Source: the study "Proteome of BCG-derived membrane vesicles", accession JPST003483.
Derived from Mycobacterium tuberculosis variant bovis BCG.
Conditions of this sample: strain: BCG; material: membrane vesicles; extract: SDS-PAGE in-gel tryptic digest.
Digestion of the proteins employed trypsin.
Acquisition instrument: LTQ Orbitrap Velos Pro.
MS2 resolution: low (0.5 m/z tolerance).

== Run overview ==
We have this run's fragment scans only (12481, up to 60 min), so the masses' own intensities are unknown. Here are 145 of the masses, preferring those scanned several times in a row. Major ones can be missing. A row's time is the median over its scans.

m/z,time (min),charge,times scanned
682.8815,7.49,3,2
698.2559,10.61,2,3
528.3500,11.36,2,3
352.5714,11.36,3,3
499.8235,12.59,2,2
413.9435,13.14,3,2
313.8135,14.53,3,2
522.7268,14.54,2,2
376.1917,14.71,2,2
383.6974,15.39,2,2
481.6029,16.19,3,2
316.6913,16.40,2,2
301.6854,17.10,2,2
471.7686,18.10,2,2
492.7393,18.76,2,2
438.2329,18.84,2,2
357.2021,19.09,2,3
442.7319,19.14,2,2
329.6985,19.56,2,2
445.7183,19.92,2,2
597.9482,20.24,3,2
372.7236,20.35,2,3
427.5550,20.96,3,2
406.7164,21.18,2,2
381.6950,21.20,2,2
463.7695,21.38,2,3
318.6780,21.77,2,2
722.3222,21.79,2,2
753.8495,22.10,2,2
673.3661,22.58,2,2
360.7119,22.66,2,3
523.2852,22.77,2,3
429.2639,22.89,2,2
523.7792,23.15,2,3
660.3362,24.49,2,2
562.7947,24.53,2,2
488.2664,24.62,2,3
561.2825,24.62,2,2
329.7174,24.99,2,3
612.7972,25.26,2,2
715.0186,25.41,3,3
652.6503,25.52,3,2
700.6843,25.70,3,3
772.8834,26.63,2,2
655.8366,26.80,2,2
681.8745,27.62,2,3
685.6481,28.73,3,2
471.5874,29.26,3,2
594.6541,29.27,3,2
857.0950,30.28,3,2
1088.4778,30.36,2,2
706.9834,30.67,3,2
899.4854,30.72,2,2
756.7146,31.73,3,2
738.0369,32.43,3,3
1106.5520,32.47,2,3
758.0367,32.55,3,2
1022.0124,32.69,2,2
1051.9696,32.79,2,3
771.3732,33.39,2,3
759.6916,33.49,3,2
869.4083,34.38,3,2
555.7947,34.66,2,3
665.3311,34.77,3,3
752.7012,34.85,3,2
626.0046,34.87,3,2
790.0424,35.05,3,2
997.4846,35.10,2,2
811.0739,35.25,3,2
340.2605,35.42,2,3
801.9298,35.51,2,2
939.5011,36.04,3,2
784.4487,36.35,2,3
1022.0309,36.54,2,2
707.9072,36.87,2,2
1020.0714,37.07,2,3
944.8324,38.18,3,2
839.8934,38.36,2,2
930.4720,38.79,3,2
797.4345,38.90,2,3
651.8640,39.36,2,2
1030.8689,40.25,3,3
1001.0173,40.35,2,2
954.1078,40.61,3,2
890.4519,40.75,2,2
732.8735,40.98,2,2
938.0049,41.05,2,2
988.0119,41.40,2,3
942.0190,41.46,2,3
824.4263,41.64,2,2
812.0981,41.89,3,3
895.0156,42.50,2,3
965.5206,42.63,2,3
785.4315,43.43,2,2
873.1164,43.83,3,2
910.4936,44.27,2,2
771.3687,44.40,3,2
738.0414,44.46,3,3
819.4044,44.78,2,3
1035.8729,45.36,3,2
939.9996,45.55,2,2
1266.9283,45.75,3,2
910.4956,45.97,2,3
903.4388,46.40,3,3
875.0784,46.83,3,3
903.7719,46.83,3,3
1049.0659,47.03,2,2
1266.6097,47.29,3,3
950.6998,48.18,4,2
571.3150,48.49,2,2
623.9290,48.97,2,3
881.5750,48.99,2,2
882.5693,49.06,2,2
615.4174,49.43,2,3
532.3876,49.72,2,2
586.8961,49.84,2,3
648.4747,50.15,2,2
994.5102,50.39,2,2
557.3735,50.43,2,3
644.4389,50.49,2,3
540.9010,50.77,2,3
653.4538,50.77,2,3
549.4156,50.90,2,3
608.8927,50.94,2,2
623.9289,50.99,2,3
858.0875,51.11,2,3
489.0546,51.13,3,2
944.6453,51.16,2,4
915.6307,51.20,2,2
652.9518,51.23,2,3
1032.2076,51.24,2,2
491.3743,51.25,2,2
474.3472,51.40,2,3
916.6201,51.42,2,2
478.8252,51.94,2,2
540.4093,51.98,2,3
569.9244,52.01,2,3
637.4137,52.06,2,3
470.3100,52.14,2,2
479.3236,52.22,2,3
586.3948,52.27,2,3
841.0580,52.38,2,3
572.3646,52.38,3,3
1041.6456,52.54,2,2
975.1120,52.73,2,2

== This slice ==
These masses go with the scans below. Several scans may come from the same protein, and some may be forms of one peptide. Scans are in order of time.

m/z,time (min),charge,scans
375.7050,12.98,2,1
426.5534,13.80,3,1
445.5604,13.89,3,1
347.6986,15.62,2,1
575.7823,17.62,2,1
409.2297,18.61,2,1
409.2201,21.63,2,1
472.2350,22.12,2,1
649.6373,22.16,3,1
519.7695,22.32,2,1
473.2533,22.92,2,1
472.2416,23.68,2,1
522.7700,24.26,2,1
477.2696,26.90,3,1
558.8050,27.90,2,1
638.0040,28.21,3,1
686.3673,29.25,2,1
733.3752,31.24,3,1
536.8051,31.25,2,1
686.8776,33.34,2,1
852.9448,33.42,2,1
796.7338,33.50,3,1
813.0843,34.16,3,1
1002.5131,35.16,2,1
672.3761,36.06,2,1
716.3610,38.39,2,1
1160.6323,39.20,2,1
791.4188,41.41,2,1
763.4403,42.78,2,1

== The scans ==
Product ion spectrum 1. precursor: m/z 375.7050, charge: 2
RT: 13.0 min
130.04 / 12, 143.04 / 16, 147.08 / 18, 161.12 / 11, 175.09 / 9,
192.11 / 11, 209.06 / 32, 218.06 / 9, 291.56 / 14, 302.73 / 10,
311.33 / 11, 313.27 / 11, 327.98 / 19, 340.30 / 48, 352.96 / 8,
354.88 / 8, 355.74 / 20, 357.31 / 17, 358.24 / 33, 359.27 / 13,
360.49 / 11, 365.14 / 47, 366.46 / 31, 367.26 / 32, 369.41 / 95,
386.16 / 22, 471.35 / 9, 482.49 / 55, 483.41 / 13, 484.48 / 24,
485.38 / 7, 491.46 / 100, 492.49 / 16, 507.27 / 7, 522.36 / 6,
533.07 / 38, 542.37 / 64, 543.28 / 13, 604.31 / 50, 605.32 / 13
Possible sequences:
- AHRPAAQ [near certain]
Protein: Putative cardiolipin synthase (pgsA2, P9WPG5)
Peak assignments: 130.04 (y1-NH3), 147.08 (y1), 209.06 (b2), 218.06 (y2), 340.30 (y6++), 365.14 (b3), 366.46 (precursor-H2O++), 386.16 (y4), 542.37 (y5), 543.28 (y5 isotope), 604.31 (b6), 605.32 (b6 isotope)

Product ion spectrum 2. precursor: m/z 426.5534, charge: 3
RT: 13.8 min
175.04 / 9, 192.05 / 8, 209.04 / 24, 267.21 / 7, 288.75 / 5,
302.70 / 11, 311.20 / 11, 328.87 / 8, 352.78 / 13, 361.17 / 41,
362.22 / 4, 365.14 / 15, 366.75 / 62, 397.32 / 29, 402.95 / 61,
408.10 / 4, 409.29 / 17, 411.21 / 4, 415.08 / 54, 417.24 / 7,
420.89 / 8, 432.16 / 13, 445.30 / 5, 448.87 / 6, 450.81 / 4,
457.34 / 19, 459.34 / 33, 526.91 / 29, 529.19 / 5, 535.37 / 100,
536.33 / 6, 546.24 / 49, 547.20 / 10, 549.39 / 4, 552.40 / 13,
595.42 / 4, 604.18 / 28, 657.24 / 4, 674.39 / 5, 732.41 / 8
Against scan 1, the neutral mass is about 527.24 Da heavier. Recurring here: scan 1's b2 and b3. Moved by the same mass: scan 1's y1 to 674.39 (y6 here).
Possible sequences:
- AHRPAAQNAGER [near certain]
Protein: Putative cardiolipin synthase (pgsA2, P9WPG5)
Peak assignments: 175.04 (y1), 209.04 (b2), 267.21 (b5++), 302.70 (b6++), 361.17 (y3), 362.22 (y3 isotope), 365.14 (b3), 366.75 (b7++), 402.95 (y11+++), 420.89 (precursor-H2O+++), 432.16 (y4), 457.34 (y9++), 459.34 (b9++), 529.19 (y5-NH3), 535.37 (y10++), 546.24 (y5), 547.20 (y5 isotope), 552.40 (b11++), 604.18 (b6 or y11++), 657.24 (y6-NH3), 674.39 (y6), 732.41 (b7)

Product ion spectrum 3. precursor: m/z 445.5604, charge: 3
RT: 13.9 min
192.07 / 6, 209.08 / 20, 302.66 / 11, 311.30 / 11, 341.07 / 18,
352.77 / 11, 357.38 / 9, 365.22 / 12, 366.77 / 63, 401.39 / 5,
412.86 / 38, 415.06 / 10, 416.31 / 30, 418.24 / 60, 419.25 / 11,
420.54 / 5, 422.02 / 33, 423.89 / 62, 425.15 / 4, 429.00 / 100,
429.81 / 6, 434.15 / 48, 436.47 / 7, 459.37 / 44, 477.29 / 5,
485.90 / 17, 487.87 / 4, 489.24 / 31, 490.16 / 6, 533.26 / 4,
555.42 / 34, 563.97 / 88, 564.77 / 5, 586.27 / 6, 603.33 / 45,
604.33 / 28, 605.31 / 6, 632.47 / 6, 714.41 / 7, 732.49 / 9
Relative to scan 2, this peptide measures about 57.02 Da heavier. The peaks in common include scan 2's b2, b3, b7 and b9++. Shifted by that mass, divided by the ion's charge: that scan's y3 to 418.24 (y4 here), y4 to 489.24 (y5 here), y5 to 603.33 (y6 here), y9++ to 485.90 (y10++ here), y10++ to 563.97 (y11++ here).
Possible sequences:
- AHRPAAQNAGERG [near certain]
Protein: Putative cardiolipin synthase (pgsA2, P9WPG5)
Peak assignments: 209.08 (b2), 357.38 (y7-H2O++), 365.22 (b3), 418.24 (y4), 419.25 (y4 isotope), 422.02 (y12+++), 423.89 (b8++), 459.37 (b9++), 485.90 (y10++), 487.87 (b10++), 489.24 (y5), 490.16 (y5 isotope), 533.26 (b5), 563.97 (y11++), 603.33 (y6), 632.47 (y12++), 732.49 (b7)

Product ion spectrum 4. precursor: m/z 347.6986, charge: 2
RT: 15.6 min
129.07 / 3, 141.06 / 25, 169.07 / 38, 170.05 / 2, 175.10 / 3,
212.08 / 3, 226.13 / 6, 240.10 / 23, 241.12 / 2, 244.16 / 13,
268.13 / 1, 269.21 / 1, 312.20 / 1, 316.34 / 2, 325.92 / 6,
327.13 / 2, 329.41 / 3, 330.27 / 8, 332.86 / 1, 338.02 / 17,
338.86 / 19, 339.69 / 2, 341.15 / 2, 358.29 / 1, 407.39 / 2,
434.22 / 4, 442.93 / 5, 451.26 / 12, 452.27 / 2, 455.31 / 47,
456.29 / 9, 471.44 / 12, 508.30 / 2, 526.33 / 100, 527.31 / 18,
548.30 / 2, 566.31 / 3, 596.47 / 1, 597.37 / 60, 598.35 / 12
Possible sequences:
- PAAPNPK [near certain]
Protein: ABC-2 family transporter protein (A4S10_00196, A0A045JWB8)
Peak assignments: 129.07 (y1-H2O), 141.06 (a2), 169.07 (b2), 212.08 (a3), 226.13 (y2-H2O), 240.10 (b3), 244.16 (y2), 338.86 (precursor-H2O++), 341.15 (y3-NH3), 434.22 (b5-NH3), 451.26 (b5), 452.27 (b5 isotope), 455.31 (y4), 456.29 (y4 isotope), 526.33 (y5), 527.31 (y5 isotope), 548.30 (b6), 597.37 (y6), 598.35 (y6 isotope)

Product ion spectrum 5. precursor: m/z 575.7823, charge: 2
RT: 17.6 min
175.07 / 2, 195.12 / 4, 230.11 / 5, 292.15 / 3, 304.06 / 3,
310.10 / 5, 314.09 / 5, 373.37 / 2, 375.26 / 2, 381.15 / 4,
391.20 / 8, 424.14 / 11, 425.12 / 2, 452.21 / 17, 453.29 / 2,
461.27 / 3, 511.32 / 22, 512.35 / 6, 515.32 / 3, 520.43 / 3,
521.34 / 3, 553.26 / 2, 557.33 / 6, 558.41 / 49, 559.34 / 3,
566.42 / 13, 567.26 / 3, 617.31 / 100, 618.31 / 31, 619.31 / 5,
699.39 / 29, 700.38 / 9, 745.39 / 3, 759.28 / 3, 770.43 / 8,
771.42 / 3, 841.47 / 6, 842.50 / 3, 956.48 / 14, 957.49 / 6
Possible sequences:
- GHDAAPQVAER [near certain]
Protein: Inner membrane protein YedI (yedI, A0A1K2V0Q2)
Peak assignments: 175.07 (y1), 195.12 (b2), 292.15 (b3-H2O), 304.06 (y2), 310.10 (b3), 375.26 (y3), 381.15 (b4), 424.14 (b9++ or a5), 452.21 (b5), 453.29 (b5 isotope), 699.39 (y6), 700.38 (y6 isotope), 759.28 (b8-NH3), 770.43 (y7), 771.42 (y7 isotope), 841.47 (y8), 842.50 (y8 isotope), 956.48 (y9), 957.49 (y9 isotope)

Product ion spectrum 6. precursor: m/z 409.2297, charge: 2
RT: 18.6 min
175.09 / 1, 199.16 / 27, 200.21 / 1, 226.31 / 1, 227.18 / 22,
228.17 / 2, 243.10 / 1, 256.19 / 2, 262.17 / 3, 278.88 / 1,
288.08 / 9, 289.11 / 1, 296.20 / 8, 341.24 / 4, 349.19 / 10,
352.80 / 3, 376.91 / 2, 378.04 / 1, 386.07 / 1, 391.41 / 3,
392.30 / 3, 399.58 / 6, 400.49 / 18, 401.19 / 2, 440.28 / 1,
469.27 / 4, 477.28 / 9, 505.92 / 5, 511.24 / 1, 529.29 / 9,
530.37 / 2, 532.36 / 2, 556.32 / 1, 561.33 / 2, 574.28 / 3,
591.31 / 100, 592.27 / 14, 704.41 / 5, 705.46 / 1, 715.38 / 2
Possible sequences:
- LLNQSSR [near certain]
Protein: Putative cardiolipin synthase (pgsA2, P9WPG5)
Peak assignments: 199.16 (a2), 227.18 (b2), 262.17 (y2), 296.20 (y5++), 341.24 (b3), 349.19 (y3), 352.80 (y6++), 400.49 (precursor-H2O++), 469.27 (b4), 477.28 (y4), 574.28 (y5-NH3), 591.31 (y5), 592.27 (y5 isotope), 704.41 (y6), 705.46 (y6 isotope)

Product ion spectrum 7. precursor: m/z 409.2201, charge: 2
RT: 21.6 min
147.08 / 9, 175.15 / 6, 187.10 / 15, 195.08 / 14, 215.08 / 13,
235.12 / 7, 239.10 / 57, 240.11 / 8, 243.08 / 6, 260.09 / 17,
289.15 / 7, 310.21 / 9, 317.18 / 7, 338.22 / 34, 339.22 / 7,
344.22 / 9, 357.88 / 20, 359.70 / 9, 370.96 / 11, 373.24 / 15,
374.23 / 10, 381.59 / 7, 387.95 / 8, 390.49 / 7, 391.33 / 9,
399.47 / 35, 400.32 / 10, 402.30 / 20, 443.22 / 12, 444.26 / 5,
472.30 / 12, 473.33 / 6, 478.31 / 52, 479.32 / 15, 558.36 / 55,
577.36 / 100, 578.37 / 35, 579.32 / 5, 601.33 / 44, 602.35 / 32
Possible sequences:
- VC(+57.02)GVIGGR [very likely]
Protein: Inner membrane protein YedI (yedI, A0A1K2V0Q2)
Peak assignments: 175.15 (y1), 215.08 (y2-NH3), 260.09 (b2), 317.18 (b3), 359.70 (y7++), 402.30 (y4), 558.36 (y6)

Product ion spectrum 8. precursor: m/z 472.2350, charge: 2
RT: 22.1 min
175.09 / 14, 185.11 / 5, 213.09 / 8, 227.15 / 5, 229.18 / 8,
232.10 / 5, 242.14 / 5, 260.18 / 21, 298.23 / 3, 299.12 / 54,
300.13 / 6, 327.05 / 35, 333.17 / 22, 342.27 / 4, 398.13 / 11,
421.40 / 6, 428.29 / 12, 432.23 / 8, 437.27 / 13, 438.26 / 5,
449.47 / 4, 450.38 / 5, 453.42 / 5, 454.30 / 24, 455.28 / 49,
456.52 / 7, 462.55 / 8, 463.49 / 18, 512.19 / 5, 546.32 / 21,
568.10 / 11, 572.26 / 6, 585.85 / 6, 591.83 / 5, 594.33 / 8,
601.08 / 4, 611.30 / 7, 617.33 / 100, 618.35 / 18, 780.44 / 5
Possible sequences:
- YYANVTGR [near certain]
Protein: Probable dual-specificity RNA methyltransferase RlmN (rlmN, P9WH15)
Peak assignments: 175.09 (y1), 232.10 (y2), 299.12 (a2), 327.05 (b2), 333.17 (y3), 398.13 (b3), 432.23 (y4), 463.49 (precursor-H2O++), 512.19 (b4), 546.32 (y5), 594.33 (b5-NH3), 611.30 (b5), 617.33 (y6), 618.35 (y6 isotope), 780.44 (y7)

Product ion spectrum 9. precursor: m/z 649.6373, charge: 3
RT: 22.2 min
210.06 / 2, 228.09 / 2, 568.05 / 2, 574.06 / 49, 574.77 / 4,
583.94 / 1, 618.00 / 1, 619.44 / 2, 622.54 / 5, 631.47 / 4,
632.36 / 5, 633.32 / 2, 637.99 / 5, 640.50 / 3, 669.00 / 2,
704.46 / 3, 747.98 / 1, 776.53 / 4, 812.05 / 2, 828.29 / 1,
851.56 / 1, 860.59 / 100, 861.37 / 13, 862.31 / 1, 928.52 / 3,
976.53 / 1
Possible sequences:
- QVPAGSAGIDM(+15.99)DDDERVR [very likely]
Protein: DoxX family protein (DSJ38_21440, A0AB73YLC8)
Peak assignments: 574.06 (y16+++), 574.77 (y9-H2O++), 631.47 (y10-H2O++), 640.50 (y10++), 669.00 (y11++), 704.46 (y12++), 776.53 (y14++), 860.59 (y16++)

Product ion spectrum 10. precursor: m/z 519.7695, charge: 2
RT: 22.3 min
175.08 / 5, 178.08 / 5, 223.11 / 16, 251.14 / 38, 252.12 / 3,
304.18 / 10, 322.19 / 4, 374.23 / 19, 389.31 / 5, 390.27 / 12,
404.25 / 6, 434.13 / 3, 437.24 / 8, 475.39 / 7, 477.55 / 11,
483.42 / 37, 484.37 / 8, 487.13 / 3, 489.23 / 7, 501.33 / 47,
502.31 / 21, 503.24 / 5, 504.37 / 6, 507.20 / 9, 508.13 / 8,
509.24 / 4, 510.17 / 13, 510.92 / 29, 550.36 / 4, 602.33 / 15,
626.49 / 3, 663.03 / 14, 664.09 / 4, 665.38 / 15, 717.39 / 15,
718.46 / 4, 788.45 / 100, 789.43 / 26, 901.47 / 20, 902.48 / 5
Possible sequences:
- HLADLDAAGR [near certain]
Protein: Probable dual-specificity RNA methyltransferase RlmN (rlmN, P9WH15)
Peak assignments: 175.08 (y1), 223.11 (a2), 251.14 (b2), 304.18 (b3-H2O), 322.19 (b3), 374.23 (y4), 404.25 (b8++), 437.24 (b4), 489.23 (y5), 510.92 (precursor-H2O++), 550.36 (b5), 602.33 (y6), 665.38 (b6), 717.39 (y7), 788.45 (y8), 901.47 (y9), 902.48 (y9 isotope)

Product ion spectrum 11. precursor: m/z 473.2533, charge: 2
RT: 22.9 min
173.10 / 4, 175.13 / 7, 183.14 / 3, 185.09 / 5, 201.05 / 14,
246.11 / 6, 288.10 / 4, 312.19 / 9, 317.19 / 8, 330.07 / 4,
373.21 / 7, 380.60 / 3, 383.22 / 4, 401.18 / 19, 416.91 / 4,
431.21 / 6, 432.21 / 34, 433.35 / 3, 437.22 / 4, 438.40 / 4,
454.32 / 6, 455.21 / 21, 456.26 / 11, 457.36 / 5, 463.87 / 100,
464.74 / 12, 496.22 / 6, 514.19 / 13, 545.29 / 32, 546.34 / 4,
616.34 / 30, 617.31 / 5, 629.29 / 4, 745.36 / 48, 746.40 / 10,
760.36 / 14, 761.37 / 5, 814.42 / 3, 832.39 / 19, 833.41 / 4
Possible sequences:
- ISEALDAAR [near certain]
Protein: Probable dual-specificity RNA methyltransferase RlmN (rlmN, P9WH15)
Peak assignments: 173.10 (a2), 175.13 (y1), 183.14 (b2-H2O), 201.05 (b2), 246.11 (y2), 312.19 (b3-H2O), 317.19 (y3), 330.07 (b3), 383.22 (b4-H2O), 401.18 (b4), 432.21 (y4), 433.35 (y4 isotope), 463.87 (precursor-H2O++), 496.22 (b5-H2O), 514.19 (b5), 545.29 (y5), 546.34 (y5 isotope), 616.34 (y6), 617.31 (y6 isotope), 629.29 (b6), 745.36 (y7), 746.40 (y7 isotope), 814.42 (y8-H2O), 832.39 (y8), 833.41 (y8 isotope)

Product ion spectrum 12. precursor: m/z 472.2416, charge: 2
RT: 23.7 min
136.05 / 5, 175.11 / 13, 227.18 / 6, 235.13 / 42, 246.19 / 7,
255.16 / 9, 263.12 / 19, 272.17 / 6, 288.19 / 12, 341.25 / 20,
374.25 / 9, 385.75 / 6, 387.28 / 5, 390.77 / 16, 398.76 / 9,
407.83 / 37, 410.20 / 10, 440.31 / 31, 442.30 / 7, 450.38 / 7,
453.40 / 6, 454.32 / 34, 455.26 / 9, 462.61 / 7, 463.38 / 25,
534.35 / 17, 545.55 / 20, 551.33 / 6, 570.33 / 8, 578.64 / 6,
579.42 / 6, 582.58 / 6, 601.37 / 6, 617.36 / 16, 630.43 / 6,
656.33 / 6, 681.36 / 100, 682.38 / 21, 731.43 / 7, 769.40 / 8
Possible sequences:
- YVM(+15.99)M(+15.99)VLR [near certain]
Protein: Decaprenylphosphoryl-2-keto-beta-D-erythro-pentose reductase (dprE2, P9WGS9)
Peak assignments: 175.11 (y1), 235.13 (a2), 263.12 (b2), 288.19 (y2), 341.25 (y5++), 387.28 (y3), 390.77 (y6++), 410.20 (b3), 463.38 (precursor-H2O++), 534.35 (y4), 656.33 (b5), 681.36 (y5), 682.38 (y5 isotope), 769.40 (b6)

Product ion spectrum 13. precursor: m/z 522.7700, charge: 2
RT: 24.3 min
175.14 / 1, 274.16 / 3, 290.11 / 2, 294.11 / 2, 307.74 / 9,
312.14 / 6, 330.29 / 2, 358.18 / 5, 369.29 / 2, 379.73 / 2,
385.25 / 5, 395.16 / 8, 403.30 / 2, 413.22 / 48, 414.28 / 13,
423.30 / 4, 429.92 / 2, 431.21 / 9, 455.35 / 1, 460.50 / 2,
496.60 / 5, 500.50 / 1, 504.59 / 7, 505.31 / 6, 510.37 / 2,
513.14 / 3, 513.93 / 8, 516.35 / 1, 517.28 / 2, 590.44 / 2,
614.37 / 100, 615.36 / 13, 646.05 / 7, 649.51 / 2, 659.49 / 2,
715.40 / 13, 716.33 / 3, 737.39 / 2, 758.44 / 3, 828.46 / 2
Possible sequences:
- ESITPGGIDR [near certain]
Protein: NADH-quinone oxidoreductase subunit H (nuoH, P9WIX1)
Peak assignments: 175.14 (y1), 290.11 (y2), 307.74 (y6++), 312.14 (b3-H2O), 358.18 (y7++), 385.25 (y3-H2O), 413.22 (b4-H2O), 414.28 (b4-H2O isotope), 431.21 (b4), 513.93 (precursor-H2O++), 614.37 (y6), 615.36 (y6 isotope), 715.40 (y7), 716.33 (y7 isotope), 737.39 (b8-H2O), 828.46 (y8)

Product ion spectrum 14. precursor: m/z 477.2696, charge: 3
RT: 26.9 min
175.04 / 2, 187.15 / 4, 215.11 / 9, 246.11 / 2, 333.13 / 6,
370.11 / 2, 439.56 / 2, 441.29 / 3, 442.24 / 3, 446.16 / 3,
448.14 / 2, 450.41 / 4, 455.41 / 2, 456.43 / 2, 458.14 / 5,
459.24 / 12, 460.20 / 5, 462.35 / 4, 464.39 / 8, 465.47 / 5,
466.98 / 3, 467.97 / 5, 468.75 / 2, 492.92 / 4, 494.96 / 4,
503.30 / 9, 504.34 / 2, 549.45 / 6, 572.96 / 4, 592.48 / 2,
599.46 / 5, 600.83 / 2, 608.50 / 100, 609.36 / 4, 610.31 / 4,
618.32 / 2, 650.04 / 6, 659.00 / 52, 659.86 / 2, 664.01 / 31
Possible sequences:
- ITARPPSGFGISAR [near certain]
Protein: Probable dual-specificity RNA methyltransferase RlmN (rlmN, P9WH15)
Peak assignments: 175.04 (y1), 187.15 (a2), 215.11 (b2), 246.11 (y2), 333.13 (y3), 464.39 (b9++), 492.92 (b10++), 494.96 (y10++), 503.30 (y5), 504.34 (y5 isotope), 549.45 (b11++), 572.96 (y11++), 608.50 (y12++), 659.00 (y13++)

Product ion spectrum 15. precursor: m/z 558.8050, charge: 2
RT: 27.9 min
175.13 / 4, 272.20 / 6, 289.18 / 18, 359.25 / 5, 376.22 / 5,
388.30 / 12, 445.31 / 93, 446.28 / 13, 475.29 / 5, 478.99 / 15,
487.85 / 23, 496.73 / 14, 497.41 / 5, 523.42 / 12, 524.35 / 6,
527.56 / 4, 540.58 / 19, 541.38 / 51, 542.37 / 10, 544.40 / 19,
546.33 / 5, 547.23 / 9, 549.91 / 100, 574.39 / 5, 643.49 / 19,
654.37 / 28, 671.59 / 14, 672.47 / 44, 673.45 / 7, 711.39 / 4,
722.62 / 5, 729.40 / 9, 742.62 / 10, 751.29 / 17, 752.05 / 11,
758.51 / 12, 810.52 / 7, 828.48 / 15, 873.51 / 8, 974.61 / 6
Possible sequences:
- AATDSLLGVNR [near certain]
Protein: Doxorubicin resistance ABC transporter permease protein DrrB (drrB, P9WG23)
Peak assignments: 175.13 (y1), 272.20 (y2-NH3), 289.18 (y2), 359.25 (b4), 388.30 (y3), 445.31 (y4), 446.28 (b5), 478.99 (y9-H2O++), 487.85 (y9++), 523.42 (y10++), 541.38 (y5-NH3 or b6-H2O), 549.91 (precursor-H2O++), 654.37 (b7-H2O), 671.59 (y6), 672.47 (b7), 673.45 (b7 isotope), 711.39 (b8-H2O), 729.40 (b8), 758.51 (y7), 810.52 (b9-H2O), 828.48 (b9), 873.51 (y8), 974.61 (y9)

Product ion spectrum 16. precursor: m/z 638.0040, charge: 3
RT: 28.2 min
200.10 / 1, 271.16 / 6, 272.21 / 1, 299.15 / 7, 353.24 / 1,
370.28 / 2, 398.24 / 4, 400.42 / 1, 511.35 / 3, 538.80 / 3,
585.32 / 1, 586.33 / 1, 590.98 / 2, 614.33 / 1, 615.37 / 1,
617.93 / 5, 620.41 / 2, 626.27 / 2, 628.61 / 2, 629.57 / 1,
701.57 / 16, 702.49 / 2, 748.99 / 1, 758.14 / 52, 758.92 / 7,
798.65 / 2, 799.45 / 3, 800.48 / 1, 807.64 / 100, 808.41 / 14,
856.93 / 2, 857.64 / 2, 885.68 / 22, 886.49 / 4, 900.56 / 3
Possible sequences:
- AAGVVIDDTAVTPQYVHR [near certain]
Protein: Inner membrane protein YedI (yedI, A0A1K2V0Q2)
Peak assignments: 271.16 (a4), 299.15 (b4), 370.28 (a5), 398.24 (b5), 511.35 (b6), 538.80 (y14+++), 626.27 (b7), 701.57 (y12++), 758.14 (y13++), 799.45 (y6), 800.48 (y6 isotope), 807.64 (y14++), 885.68 (y16++), 900.56 (y7)

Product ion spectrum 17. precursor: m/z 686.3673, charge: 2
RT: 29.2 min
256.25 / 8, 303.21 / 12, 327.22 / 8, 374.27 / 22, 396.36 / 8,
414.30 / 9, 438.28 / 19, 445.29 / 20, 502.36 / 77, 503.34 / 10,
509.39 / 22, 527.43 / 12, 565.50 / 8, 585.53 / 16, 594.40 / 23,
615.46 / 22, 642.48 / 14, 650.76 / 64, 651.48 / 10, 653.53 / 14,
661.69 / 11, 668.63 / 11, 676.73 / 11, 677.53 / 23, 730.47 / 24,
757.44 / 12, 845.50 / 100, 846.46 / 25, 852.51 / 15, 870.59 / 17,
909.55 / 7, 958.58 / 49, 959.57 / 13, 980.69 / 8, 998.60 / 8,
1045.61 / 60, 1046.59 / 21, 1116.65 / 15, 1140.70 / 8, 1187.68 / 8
Possible sequences:
- LAAASIDDIGAAAGR [near certain]
Protein: Inner membrane protein YedI (yedI, A0A1K2V0Q2)
Peak assignments: 256.25 (b3), 303.21 (y3), 327.22 (b4), 374.27 (y4), 396.36 (b5-H2O), 414.30 (b5), 445.29 (y5), 502.36 (y6), 503.34 (y6 isotope), 509.39 (b6-H2O), 527.43 (b6), 585.53 (y13-H2O++), 594.40 (y13++), 615.46 (y7), 642.48 (b7), 677.53 (precursor-H2O++), 730.47 (y8), 757.44 (b8), 845.50 (y9), 846.46 (y9 isotope), 852.51 (b9-H2O), 870.59 (b9), 909.55 (b10-H2O), 958.58 (y10), 959.57 (y10 isotope), 980.69 (b11-H2O), 998.60 (b11), 1045.61 (y11), 1046.59 (y11 isotope), 1116.65 (y12), 1140.70 (b13), 1187.68 (y13)

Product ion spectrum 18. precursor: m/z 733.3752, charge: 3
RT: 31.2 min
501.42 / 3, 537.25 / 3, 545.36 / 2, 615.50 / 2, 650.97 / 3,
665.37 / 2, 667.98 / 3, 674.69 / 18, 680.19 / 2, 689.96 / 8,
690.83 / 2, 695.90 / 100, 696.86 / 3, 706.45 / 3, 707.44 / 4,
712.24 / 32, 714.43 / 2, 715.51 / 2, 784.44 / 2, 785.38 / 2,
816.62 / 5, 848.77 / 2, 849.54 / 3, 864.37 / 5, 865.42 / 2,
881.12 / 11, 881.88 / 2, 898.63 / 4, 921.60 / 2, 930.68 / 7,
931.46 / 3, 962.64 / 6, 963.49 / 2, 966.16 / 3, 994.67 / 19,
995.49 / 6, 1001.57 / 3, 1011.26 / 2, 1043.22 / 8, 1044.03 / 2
Possible sequences:
- IPGAVEM(+15.99)AIAVEHQAQYQAR [near certain]
Protein: ABC-2 family transporter protein (A4S10_00196, A0A045JWB8)
Peak assignments: 537.25 (y4), 615.50 (y10++), 650.97 (y11++), 665.37 (y5), 667.98 (b13++), 695.90 (y19+++), 707.44 (y12++), 714.43 (b7), 785.38 (b8), 816.62 (y14++), 864.37 (y7), 865.42 (y7 isotope), 881.12 (y15++), 898.63 (b9), 930.68 (y16++), 966.16 (y17++), 994.67 (y18++), 1001.57 (y8), 1043.22 (y19++)

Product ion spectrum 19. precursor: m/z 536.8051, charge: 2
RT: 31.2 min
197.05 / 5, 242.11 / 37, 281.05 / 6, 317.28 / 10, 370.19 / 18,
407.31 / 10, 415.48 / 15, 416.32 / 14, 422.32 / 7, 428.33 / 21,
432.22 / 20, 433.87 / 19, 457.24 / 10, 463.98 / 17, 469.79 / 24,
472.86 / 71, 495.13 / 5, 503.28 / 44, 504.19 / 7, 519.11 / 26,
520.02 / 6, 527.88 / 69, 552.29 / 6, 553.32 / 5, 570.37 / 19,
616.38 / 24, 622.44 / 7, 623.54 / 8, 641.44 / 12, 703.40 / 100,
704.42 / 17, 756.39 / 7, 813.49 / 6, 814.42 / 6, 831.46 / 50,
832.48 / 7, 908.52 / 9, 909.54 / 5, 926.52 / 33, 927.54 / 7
Possible sequences:
- GALQSLADGIK [near certain]
Protein: NADH-quinone oxidoreductase subunit H (nuoH, P9WIX1)
Peak assignments: 242.11 (b3), 317.28 (y3), 370.19 (b4), 432.22 (y4), 457.24 (b5), 472.86 (y9++), 503.28 (y5), 504.19 (y5 isotope), 527.88 (precursor-H2O++), 552.29 (b6-H2O), 570.37 (b6), 616.38 (y6), 641.44 (b7), 703.40 (y7), 704.42 (y7 isotope), 756.39 (b8), 831.46 (y8), 832.48 (y8 isotope), 908.52 (b10-H2O), 926.52 (b10)

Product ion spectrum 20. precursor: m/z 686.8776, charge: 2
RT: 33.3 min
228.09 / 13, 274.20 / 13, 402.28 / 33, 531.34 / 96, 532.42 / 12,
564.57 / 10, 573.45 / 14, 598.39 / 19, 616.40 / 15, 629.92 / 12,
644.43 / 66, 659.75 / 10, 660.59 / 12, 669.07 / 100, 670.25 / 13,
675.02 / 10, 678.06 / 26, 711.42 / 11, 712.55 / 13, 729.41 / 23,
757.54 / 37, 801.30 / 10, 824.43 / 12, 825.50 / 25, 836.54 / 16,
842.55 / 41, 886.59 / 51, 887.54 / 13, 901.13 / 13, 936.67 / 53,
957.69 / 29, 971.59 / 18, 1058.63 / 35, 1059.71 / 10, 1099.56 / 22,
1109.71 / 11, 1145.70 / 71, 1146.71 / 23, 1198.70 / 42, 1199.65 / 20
Possible sequences:
- NLSTAEILEQVR [near certain]
Protein: Probable dual-specificity RNA methyltransferase RlmN (rlmN, P9WH15)
Peak assignments: 228.09 (b2), 274.20 (y2), 402.28 (y3), 531.34 (y4), 532.42 (y4 isotope), 564.57 (y10-H2O++), 573.45 (y10++), 598.39 (b6-H2O), 616.40 (b6), 629.92 (y11++), 644.43 (y5), 678.06 (precursor-H2O++), 711.42 (b7-H2O), 729.41 (b7), 757.54 (y6), 824.43 (b8-H2O), 825.50 (b8-NH3), 842.55 (b8), 886.59 (y7), 887.54 (y7 isotope), 957.69 (y8), 971.59 (b9), 1058.63 (y9), 1059.71 (y9 isotope), 1099.56 (b10), 1145.70 (y10), 1146.71 (y10 isotope), 1198.70 (b11), 1199.65 (b11 isotope)

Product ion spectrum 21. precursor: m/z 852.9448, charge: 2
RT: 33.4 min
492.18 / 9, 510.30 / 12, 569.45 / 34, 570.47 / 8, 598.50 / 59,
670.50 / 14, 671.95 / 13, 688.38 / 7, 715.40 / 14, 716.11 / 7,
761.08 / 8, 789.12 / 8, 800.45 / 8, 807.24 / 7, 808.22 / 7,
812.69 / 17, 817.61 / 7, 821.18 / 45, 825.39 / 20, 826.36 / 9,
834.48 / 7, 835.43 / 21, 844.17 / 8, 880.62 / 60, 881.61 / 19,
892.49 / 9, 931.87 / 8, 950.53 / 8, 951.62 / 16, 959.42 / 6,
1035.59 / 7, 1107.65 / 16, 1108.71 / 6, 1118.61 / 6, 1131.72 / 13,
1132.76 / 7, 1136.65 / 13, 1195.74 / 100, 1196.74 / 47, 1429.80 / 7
Possible sequences:
- FQSM(+15.99)PM(+15.99)APLTPLLAR [near certain]
Protein: Doxorubicin resistance ABC transporter permease protein DrrB (drrB, P9WG23)
Peak assignments: 492.18 (b4-H2O), 510.30 (b4), 569.45 (y5), 570.47 (y5 isotope), 598.50 (y11++), 670.50 (y6), 671.95 (y12++), 715.40 (y13++), 807.24 (b7-H2O), 808.22 (b7-NH3), 825.39 (b7), 826.36 (b7 isotope), 844.17 (precursor-H2O++), 880.62 (y8), 881.61 (y8 isotope), 951.62 (y9), 1035.59 (b9), 1118.61 (b10-H2O), 1136.65 (b10), 1195.74 (y11), 1196.74 (y11 isotope), 1429.80 (y13)

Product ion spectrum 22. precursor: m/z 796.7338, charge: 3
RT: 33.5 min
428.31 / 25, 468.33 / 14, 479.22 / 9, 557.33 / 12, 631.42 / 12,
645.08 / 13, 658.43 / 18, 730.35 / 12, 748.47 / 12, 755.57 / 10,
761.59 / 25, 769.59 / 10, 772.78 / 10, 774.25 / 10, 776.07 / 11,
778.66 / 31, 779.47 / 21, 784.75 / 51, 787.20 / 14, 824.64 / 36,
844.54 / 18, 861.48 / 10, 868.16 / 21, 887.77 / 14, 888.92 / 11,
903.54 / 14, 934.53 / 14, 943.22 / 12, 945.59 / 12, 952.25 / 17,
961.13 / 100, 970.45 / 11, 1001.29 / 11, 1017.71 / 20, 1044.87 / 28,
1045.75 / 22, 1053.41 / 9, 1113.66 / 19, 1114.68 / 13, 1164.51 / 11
Possible sequences:
- (+42.01)-SGPAIDASPALTFNQSSASIQQR [very likely]
Protein: Doxorubicin resistance ABC transporter permease protein DrrB (drrB, P9WG23)
Peak assignments: 468.33 (b5), 631.42 (y5), 776.07 (y14++), 824.64 (y15++), 868.16 (y16++), 903.54 (y17++), 961.13 (y18++), 970.45 (b20-H2O++), 1017.71 (y19++), 1053.41 (y20++)

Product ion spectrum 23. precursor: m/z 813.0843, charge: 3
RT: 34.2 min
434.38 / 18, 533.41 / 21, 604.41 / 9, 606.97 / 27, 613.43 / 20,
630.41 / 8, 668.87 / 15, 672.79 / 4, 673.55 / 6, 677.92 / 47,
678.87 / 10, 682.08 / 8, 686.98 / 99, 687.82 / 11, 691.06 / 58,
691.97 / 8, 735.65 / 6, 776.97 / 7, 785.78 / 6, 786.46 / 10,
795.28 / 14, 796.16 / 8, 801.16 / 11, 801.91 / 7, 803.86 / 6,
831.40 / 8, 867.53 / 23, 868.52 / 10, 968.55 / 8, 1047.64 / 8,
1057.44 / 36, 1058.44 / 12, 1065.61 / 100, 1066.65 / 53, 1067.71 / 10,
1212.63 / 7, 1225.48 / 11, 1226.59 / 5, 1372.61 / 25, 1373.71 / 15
Possible sequences:
- QRGDEGTSPEPAFPTPPLLAGATK [very likely]
Protein: NADH-quinone oxidoreductase subunit H (nuoH, P9WIX1)
Peak assignments: 434.38 (y9++), 533.41 (y11++), 604.41 (b12-H2O++), 606.97 (y12++), 613.43 (b12++), 673.55 (y7), 677.92 (b13-H2O++), 682.08 (y14-H2O++), 686.98 (b13++), 691.06 (y14++), 735.65 (b14++), 776.97 (b15-H2O++), 785.78 (b15++), 803.86 (y16++), 831.40 (b8), 867.53 (y9), 868.52 (y9 isotope), 968.55 (y10), 1047.64 (y11-H2O), 1057.44 (b10), 1058.44 (b10 isotope), 1065.61 (y11), 1066.65 (y11 isotope), 1212.63 (y12), 1225.48 (b12), 1226.59 (b12 isotope), 1372.61 (b13), 1373.71 (b13 isotope)

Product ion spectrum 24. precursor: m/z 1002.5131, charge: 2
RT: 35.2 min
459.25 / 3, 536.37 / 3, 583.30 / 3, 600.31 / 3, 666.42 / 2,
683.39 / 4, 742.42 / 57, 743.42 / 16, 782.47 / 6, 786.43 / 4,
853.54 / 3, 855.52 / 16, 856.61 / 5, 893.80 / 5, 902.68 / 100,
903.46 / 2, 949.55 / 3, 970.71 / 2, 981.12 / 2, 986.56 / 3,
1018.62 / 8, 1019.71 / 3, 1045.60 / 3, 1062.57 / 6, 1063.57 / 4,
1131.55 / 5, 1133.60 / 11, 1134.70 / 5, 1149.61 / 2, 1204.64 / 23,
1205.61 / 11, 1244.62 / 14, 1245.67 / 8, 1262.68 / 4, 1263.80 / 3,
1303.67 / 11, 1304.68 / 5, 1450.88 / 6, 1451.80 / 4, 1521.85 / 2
Possible sequences:
- TVPANAFVADYLPGEAAAAR [near certain]
Protein: PGL/p-HBAD biosynthesis rhamnosyltransferase (Rv2962c, P9WN09)
Peak assignments: 459.25 (y5), 536.37 (b6-H2O), 683.39 (b7-H2O), 742.42 (y8), 743.42 (y8 isotope), 782.47 (b8-H2O), 853.54 (b9-H2O), 855.52 (y9), 856.61 (y9 isotope), 902.68 (y18++), 986.56 (b10), 1018.62 (y10), 1019.71 (y10 isotope), 1131.55 (b11-H2O), 1133.60 (y11), 1134.70 (y11 isotope), 1149.61 (b11), 1204.64 (y12), 1205.61 (y12 isotope), 1244.62 (b12-H2O), 1262.68 (b12), 1263.80 (b12 isotope), 1303.67 (y13), 1304.68 (y13 isotope), 1450.88 (y14), 1451.80 (y14 isotope), 1521.85 (y15)

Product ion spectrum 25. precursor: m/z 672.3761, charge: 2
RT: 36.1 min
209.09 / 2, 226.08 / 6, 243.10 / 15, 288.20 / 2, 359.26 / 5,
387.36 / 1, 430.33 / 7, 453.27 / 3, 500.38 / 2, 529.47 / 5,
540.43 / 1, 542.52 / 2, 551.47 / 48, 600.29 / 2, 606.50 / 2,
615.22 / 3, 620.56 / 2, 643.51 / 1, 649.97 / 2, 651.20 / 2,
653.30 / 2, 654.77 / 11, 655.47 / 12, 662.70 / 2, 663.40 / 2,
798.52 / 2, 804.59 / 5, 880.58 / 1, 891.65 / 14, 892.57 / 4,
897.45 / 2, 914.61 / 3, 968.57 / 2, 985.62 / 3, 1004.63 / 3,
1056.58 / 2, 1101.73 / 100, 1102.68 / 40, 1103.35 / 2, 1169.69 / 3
Possible sequences:
- NQPISQFVAALR [near certain]
Protein: Doxorubicin resistance ABC transporter permease protein DrrB (drrB, P9WG23)
Peak assignments: 226.08 (b2-NH3), 243.10 (b2), 288.20 (y2), 359.26 (y3), 430.33 (y4), 453.27 (b4), 529.47 (y5), 542.52 (y10-H2O++), 551.47 (y10++), 606.50 (y11-H2O++), 804.59 (y7), 891.65 (y8), 892.57 (y8 isotope), 897.45 (b8-NH3), 914.61 (b8), 968.57 (b9-NH3), 985.62 (b9), 1004.63 (y9), 1056.58 (b10), 1101.73 (y10), 1102.68 (y10 isotope), 1169.69 (b11)

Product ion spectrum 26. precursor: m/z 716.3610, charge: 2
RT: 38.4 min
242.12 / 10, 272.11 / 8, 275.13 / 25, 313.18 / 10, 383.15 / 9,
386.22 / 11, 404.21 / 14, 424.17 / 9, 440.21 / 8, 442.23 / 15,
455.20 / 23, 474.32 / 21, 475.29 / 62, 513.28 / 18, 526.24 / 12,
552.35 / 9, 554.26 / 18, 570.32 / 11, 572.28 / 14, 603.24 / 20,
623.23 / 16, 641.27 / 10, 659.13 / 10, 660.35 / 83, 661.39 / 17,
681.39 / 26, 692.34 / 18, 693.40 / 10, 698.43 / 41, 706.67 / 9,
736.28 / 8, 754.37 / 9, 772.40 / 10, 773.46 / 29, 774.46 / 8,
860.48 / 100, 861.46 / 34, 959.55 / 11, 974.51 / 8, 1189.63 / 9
Possible sequences:
- ELDDVSLGEWLR [near certain]
Protein: Putative flavin-containing monoamine oxidase AofH (aofH, P9WQ15)
Peak assignments: 455.20 (b4-H2O), 474.32 (y3), 554.26 (b5-H2O), 572.28 (b5), 603.24 (y4), 641.27 (b6-H2O), 660.35 (y5), 661.39 (y5 isotope), 754.37 (b7-H2O), 772.40 (b7), 773.46 (y6), 774.46 (y6 isotope), 860.48 (y7), 861.46 (y7 isotope), 959.55 (y8), 1189.63 (y10)

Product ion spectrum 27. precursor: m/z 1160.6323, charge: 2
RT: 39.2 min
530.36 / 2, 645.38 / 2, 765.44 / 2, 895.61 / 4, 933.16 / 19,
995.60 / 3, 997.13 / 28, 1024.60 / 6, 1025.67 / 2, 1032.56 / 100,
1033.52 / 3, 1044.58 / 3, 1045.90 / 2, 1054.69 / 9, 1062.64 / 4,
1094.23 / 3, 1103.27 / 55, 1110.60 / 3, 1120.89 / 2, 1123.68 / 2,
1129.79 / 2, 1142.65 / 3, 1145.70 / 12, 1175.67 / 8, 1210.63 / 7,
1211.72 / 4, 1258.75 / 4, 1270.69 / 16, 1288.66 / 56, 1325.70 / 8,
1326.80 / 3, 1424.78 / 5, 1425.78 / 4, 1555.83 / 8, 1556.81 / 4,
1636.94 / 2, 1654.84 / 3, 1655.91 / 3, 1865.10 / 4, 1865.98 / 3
Possible sequences:
- LLDTAAVYGSALIPPTFSSQLR [toss-up]
Protein: ABC-2 family transporter protein (A4S10_00196, A0A045JWB8), if the peptide is right
Peak assignments: 1032.56 (y9), 1033.52 (y9 isotope), 1044.58 (b11-H2O), 1062.64 (b11), 1145.70 (y10), 1175.67 (b12), 1258.75 (y11), 1270.69 (b13-H2O), 1288.66 (b13), 1555.83 (a16), 1636.94 (y15)

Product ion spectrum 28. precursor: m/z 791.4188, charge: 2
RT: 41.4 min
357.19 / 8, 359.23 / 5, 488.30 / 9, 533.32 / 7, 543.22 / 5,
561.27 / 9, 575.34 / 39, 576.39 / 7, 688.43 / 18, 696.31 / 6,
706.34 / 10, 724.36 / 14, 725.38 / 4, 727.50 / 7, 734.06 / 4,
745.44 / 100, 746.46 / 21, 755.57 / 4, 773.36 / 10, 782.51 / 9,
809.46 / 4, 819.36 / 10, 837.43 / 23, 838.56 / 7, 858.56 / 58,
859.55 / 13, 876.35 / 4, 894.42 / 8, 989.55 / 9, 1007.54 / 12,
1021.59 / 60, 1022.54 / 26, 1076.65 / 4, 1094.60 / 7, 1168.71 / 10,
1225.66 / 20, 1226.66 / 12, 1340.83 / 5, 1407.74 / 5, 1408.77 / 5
Possible sequences:
- AGLDGFYLGLSEALR [near certain]
Protein: Decaprenylphosphoryl-2-keto-beta-D-erythro-pentose reductase (dprE2, P9WGS9)
Peak assignments: 357.19 (b4), 359.23 (y3), 488.30 (y4), 533.32 (a6), 543.22 (b6-H2O), 561.27 (b6), 575.34 (y5), 576.39 (y5 isotope), 688.43 (y6), 696.31 (a7), 706.34 (b7-H2O), 724.36 (b7), 725.38 (b7 isotope), 745.44 (y7), 746.46 (y7 isotope), 782.51 (precursor-H2O++), 809.46 (a8), 819.36 (b8-H2O), 837.43 (b8), 838.56 (b8 isotope), 858.56 (y8), 859.55 (y8 isotope), 876.35 (b9-H2O), 894.42 (b9), 989.55 (b10-H2O), 1007.54 (b10), 1021.59 (y9), 1022.54 (y9 isotope), 1076.65 (b11-H2O), 1094.60 (b11), 1168.71 (y10), 1225.66 (y11), 1226.66 (y11 isotope), 1340.83 (y12), 1407.74 (b14)

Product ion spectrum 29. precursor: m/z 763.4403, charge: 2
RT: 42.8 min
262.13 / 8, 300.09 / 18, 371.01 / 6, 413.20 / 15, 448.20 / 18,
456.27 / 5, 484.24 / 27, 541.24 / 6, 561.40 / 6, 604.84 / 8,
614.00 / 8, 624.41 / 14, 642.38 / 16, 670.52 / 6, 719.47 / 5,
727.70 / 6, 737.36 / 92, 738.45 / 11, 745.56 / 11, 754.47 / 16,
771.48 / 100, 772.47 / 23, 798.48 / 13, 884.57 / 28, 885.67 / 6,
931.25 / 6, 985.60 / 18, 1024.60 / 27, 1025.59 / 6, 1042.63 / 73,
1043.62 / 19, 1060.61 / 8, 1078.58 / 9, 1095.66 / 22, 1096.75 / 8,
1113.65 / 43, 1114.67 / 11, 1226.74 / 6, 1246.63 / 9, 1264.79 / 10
Possible sequences:
- DALLAGTLPLLWSR [near certain]
Protein: Putative cardiolipin synthase (pgsA2, P9WPG5)
Peak assignments: 262.13 (y2), 300.09 (b3), 413.20 (b4), 448.20 (y3), 456.27 (a5), 484.24 (b5), 541.24 (b6), 561.40 (y4), 604.84 (y11-H2O++), 614.00 (y11++), 624.41 (b7-H2O), 642.38 (b7), 670.52 (y12++), 737.36 (b8-H2O), 738.45 (b8-H2O isotope), 771.48 (y6), 772.47 (y6 isotope), 884.57 (y7), 885.67 (y7 isotope), 985.60 (y8), 1024.60 (y9-H2O), 1042.63 (y9), 1043.62 (y9 isotope), 1060.61 (b11-H2O), 1078.58 (b11), 1095.66 (y10-H2O), 1096.75 (y10-H2O isotope), 1113.65 (y10), 1114.67 (y10 isotope), 1226.74 (y11), 1264.79 (b12)

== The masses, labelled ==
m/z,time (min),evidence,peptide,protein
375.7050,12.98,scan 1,AHRPAAQ,pgsA2
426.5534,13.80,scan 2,AHRPAAQNAGER,pgsA2
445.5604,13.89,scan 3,AHRPAAQNAGERG,pgsA2
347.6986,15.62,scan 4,PAAPNPK,ABC-2 family transporter protein (A0A045JWB8)
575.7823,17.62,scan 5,GHDAAPQVAER,yedI
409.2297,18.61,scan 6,LLNQSSR,pgsA2
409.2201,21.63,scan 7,VC(+57.02)GVIGGR,yedI
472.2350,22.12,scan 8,YYANVTGR,rlmN
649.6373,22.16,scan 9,QVPAGSAGIDM(+15.99)DDDERVR,DoxX family protein (A0AB73YLC8)
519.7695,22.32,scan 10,HLADLDAAGR,rlmN
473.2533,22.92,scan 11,ISEALDAAR,rlmN
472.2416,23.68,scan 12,YVM(+15.99)M(+15.99)VLR,dprE2
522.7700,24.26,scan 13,ESITPGGIDR,nuoH
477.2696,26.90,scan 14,ITARPPSGFGISAR,rlmN
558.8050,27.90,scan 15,AATDSLLGVNR,drrB
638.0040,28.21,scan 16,AAGVVIDDTAVTPQYVHR,yedI
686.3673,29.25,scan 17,LAAASIDDIGAAAGR,yedI
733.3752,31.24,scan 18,IPGAVEM(+15.99)AIAVEHQAQYQAR,ABC-2 family transporter protein (A0A045JWB8)
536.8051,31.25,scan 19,GALQSLADGIK,nuoH
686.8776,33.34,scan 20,NLSTAEILEQVR,rlmN
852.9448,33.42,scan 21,FQSM(+15.99)PM(+15.99)APLTPLLAR,drrB
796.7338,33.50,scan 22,(+42.01)-SGPAIDASPALTFNQSSASIQQR,drrB
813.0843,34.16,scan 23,QRGDEGTSPEPAFPTPPLLAGATK,nuoH
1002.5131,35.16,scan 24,TVPANAFVADYLPGEAAAAR,Rv2962c
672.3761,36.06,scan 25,NQPISQFVAALR,drrB
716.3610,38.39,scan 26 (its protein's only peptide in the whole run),ELDDVSLGEWLR,aofH (rests on one peptide)
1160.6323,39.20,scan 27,LLDTAAVYGSALIPPTFSSQLR (uncertain),"ABC-2 family transporter protein (A0A045JWB8), if the peptide is right"
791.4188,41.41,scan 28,AGLDGFYLGLSEALR,dprE2
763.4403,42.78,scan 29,DALLAGTLPLLWSR,pgsA2

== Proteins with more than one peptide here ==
- Scans 1, 2, 3, 6 and 29: 5 peptides of Putative cardiolipin synthase (pgsA2, P9WPG5). These scans cover residues 61-67, 106-119 and 197-209 of its 209 residues.
- Scans 4 and 18: 2 peptides of ABC-2 family transporter protein (A4S10_00196, A0A045JWB8). These scans cover residues 8-14 and 422-441 of its 452 residues. Scan 27 may belong here too.
- Scans 5, 7, 16 and 17: 4 peptides of Inner membrane protein YedI (yedI, A0A1K2V0Q2). These scans cover residues 363-377, 382-399 and 458-476 of its 651 residues.
- Scans 8, 10, 11, 14 and 20: 5 peptides of Probable dual-specificity RNA methyltransferase RlmN (rlmN, P9WH15). These scans cover residues 18-27, 143-154, 193-206 and 255-271 of its 364 residues.
- Scans 12 and 28: 2 peptides of Decaprenylphosphoryl-2-keto-beta-D-erythro-pentose reductase (dprE2, P9WGS9). These scans cover residues 165-179 and 236-242 of its 254 residues.
- Scans 13, 19 and 23: 3 peptides of NADH-quinone oxidoreductase subunit H (nuoH, P9WIX1). These scans cover residues 54-64, 69-78 and 382-405 of its 410 residues.
- Scans 15, 21, 22 and 25: 4 peptides of Doxorubicin resistance ABC transporter permease protein DrrB (drrB, P9WG23). These scans cover residues 2-24, 110-120, 122-136 and 234-245 of its 289 residues.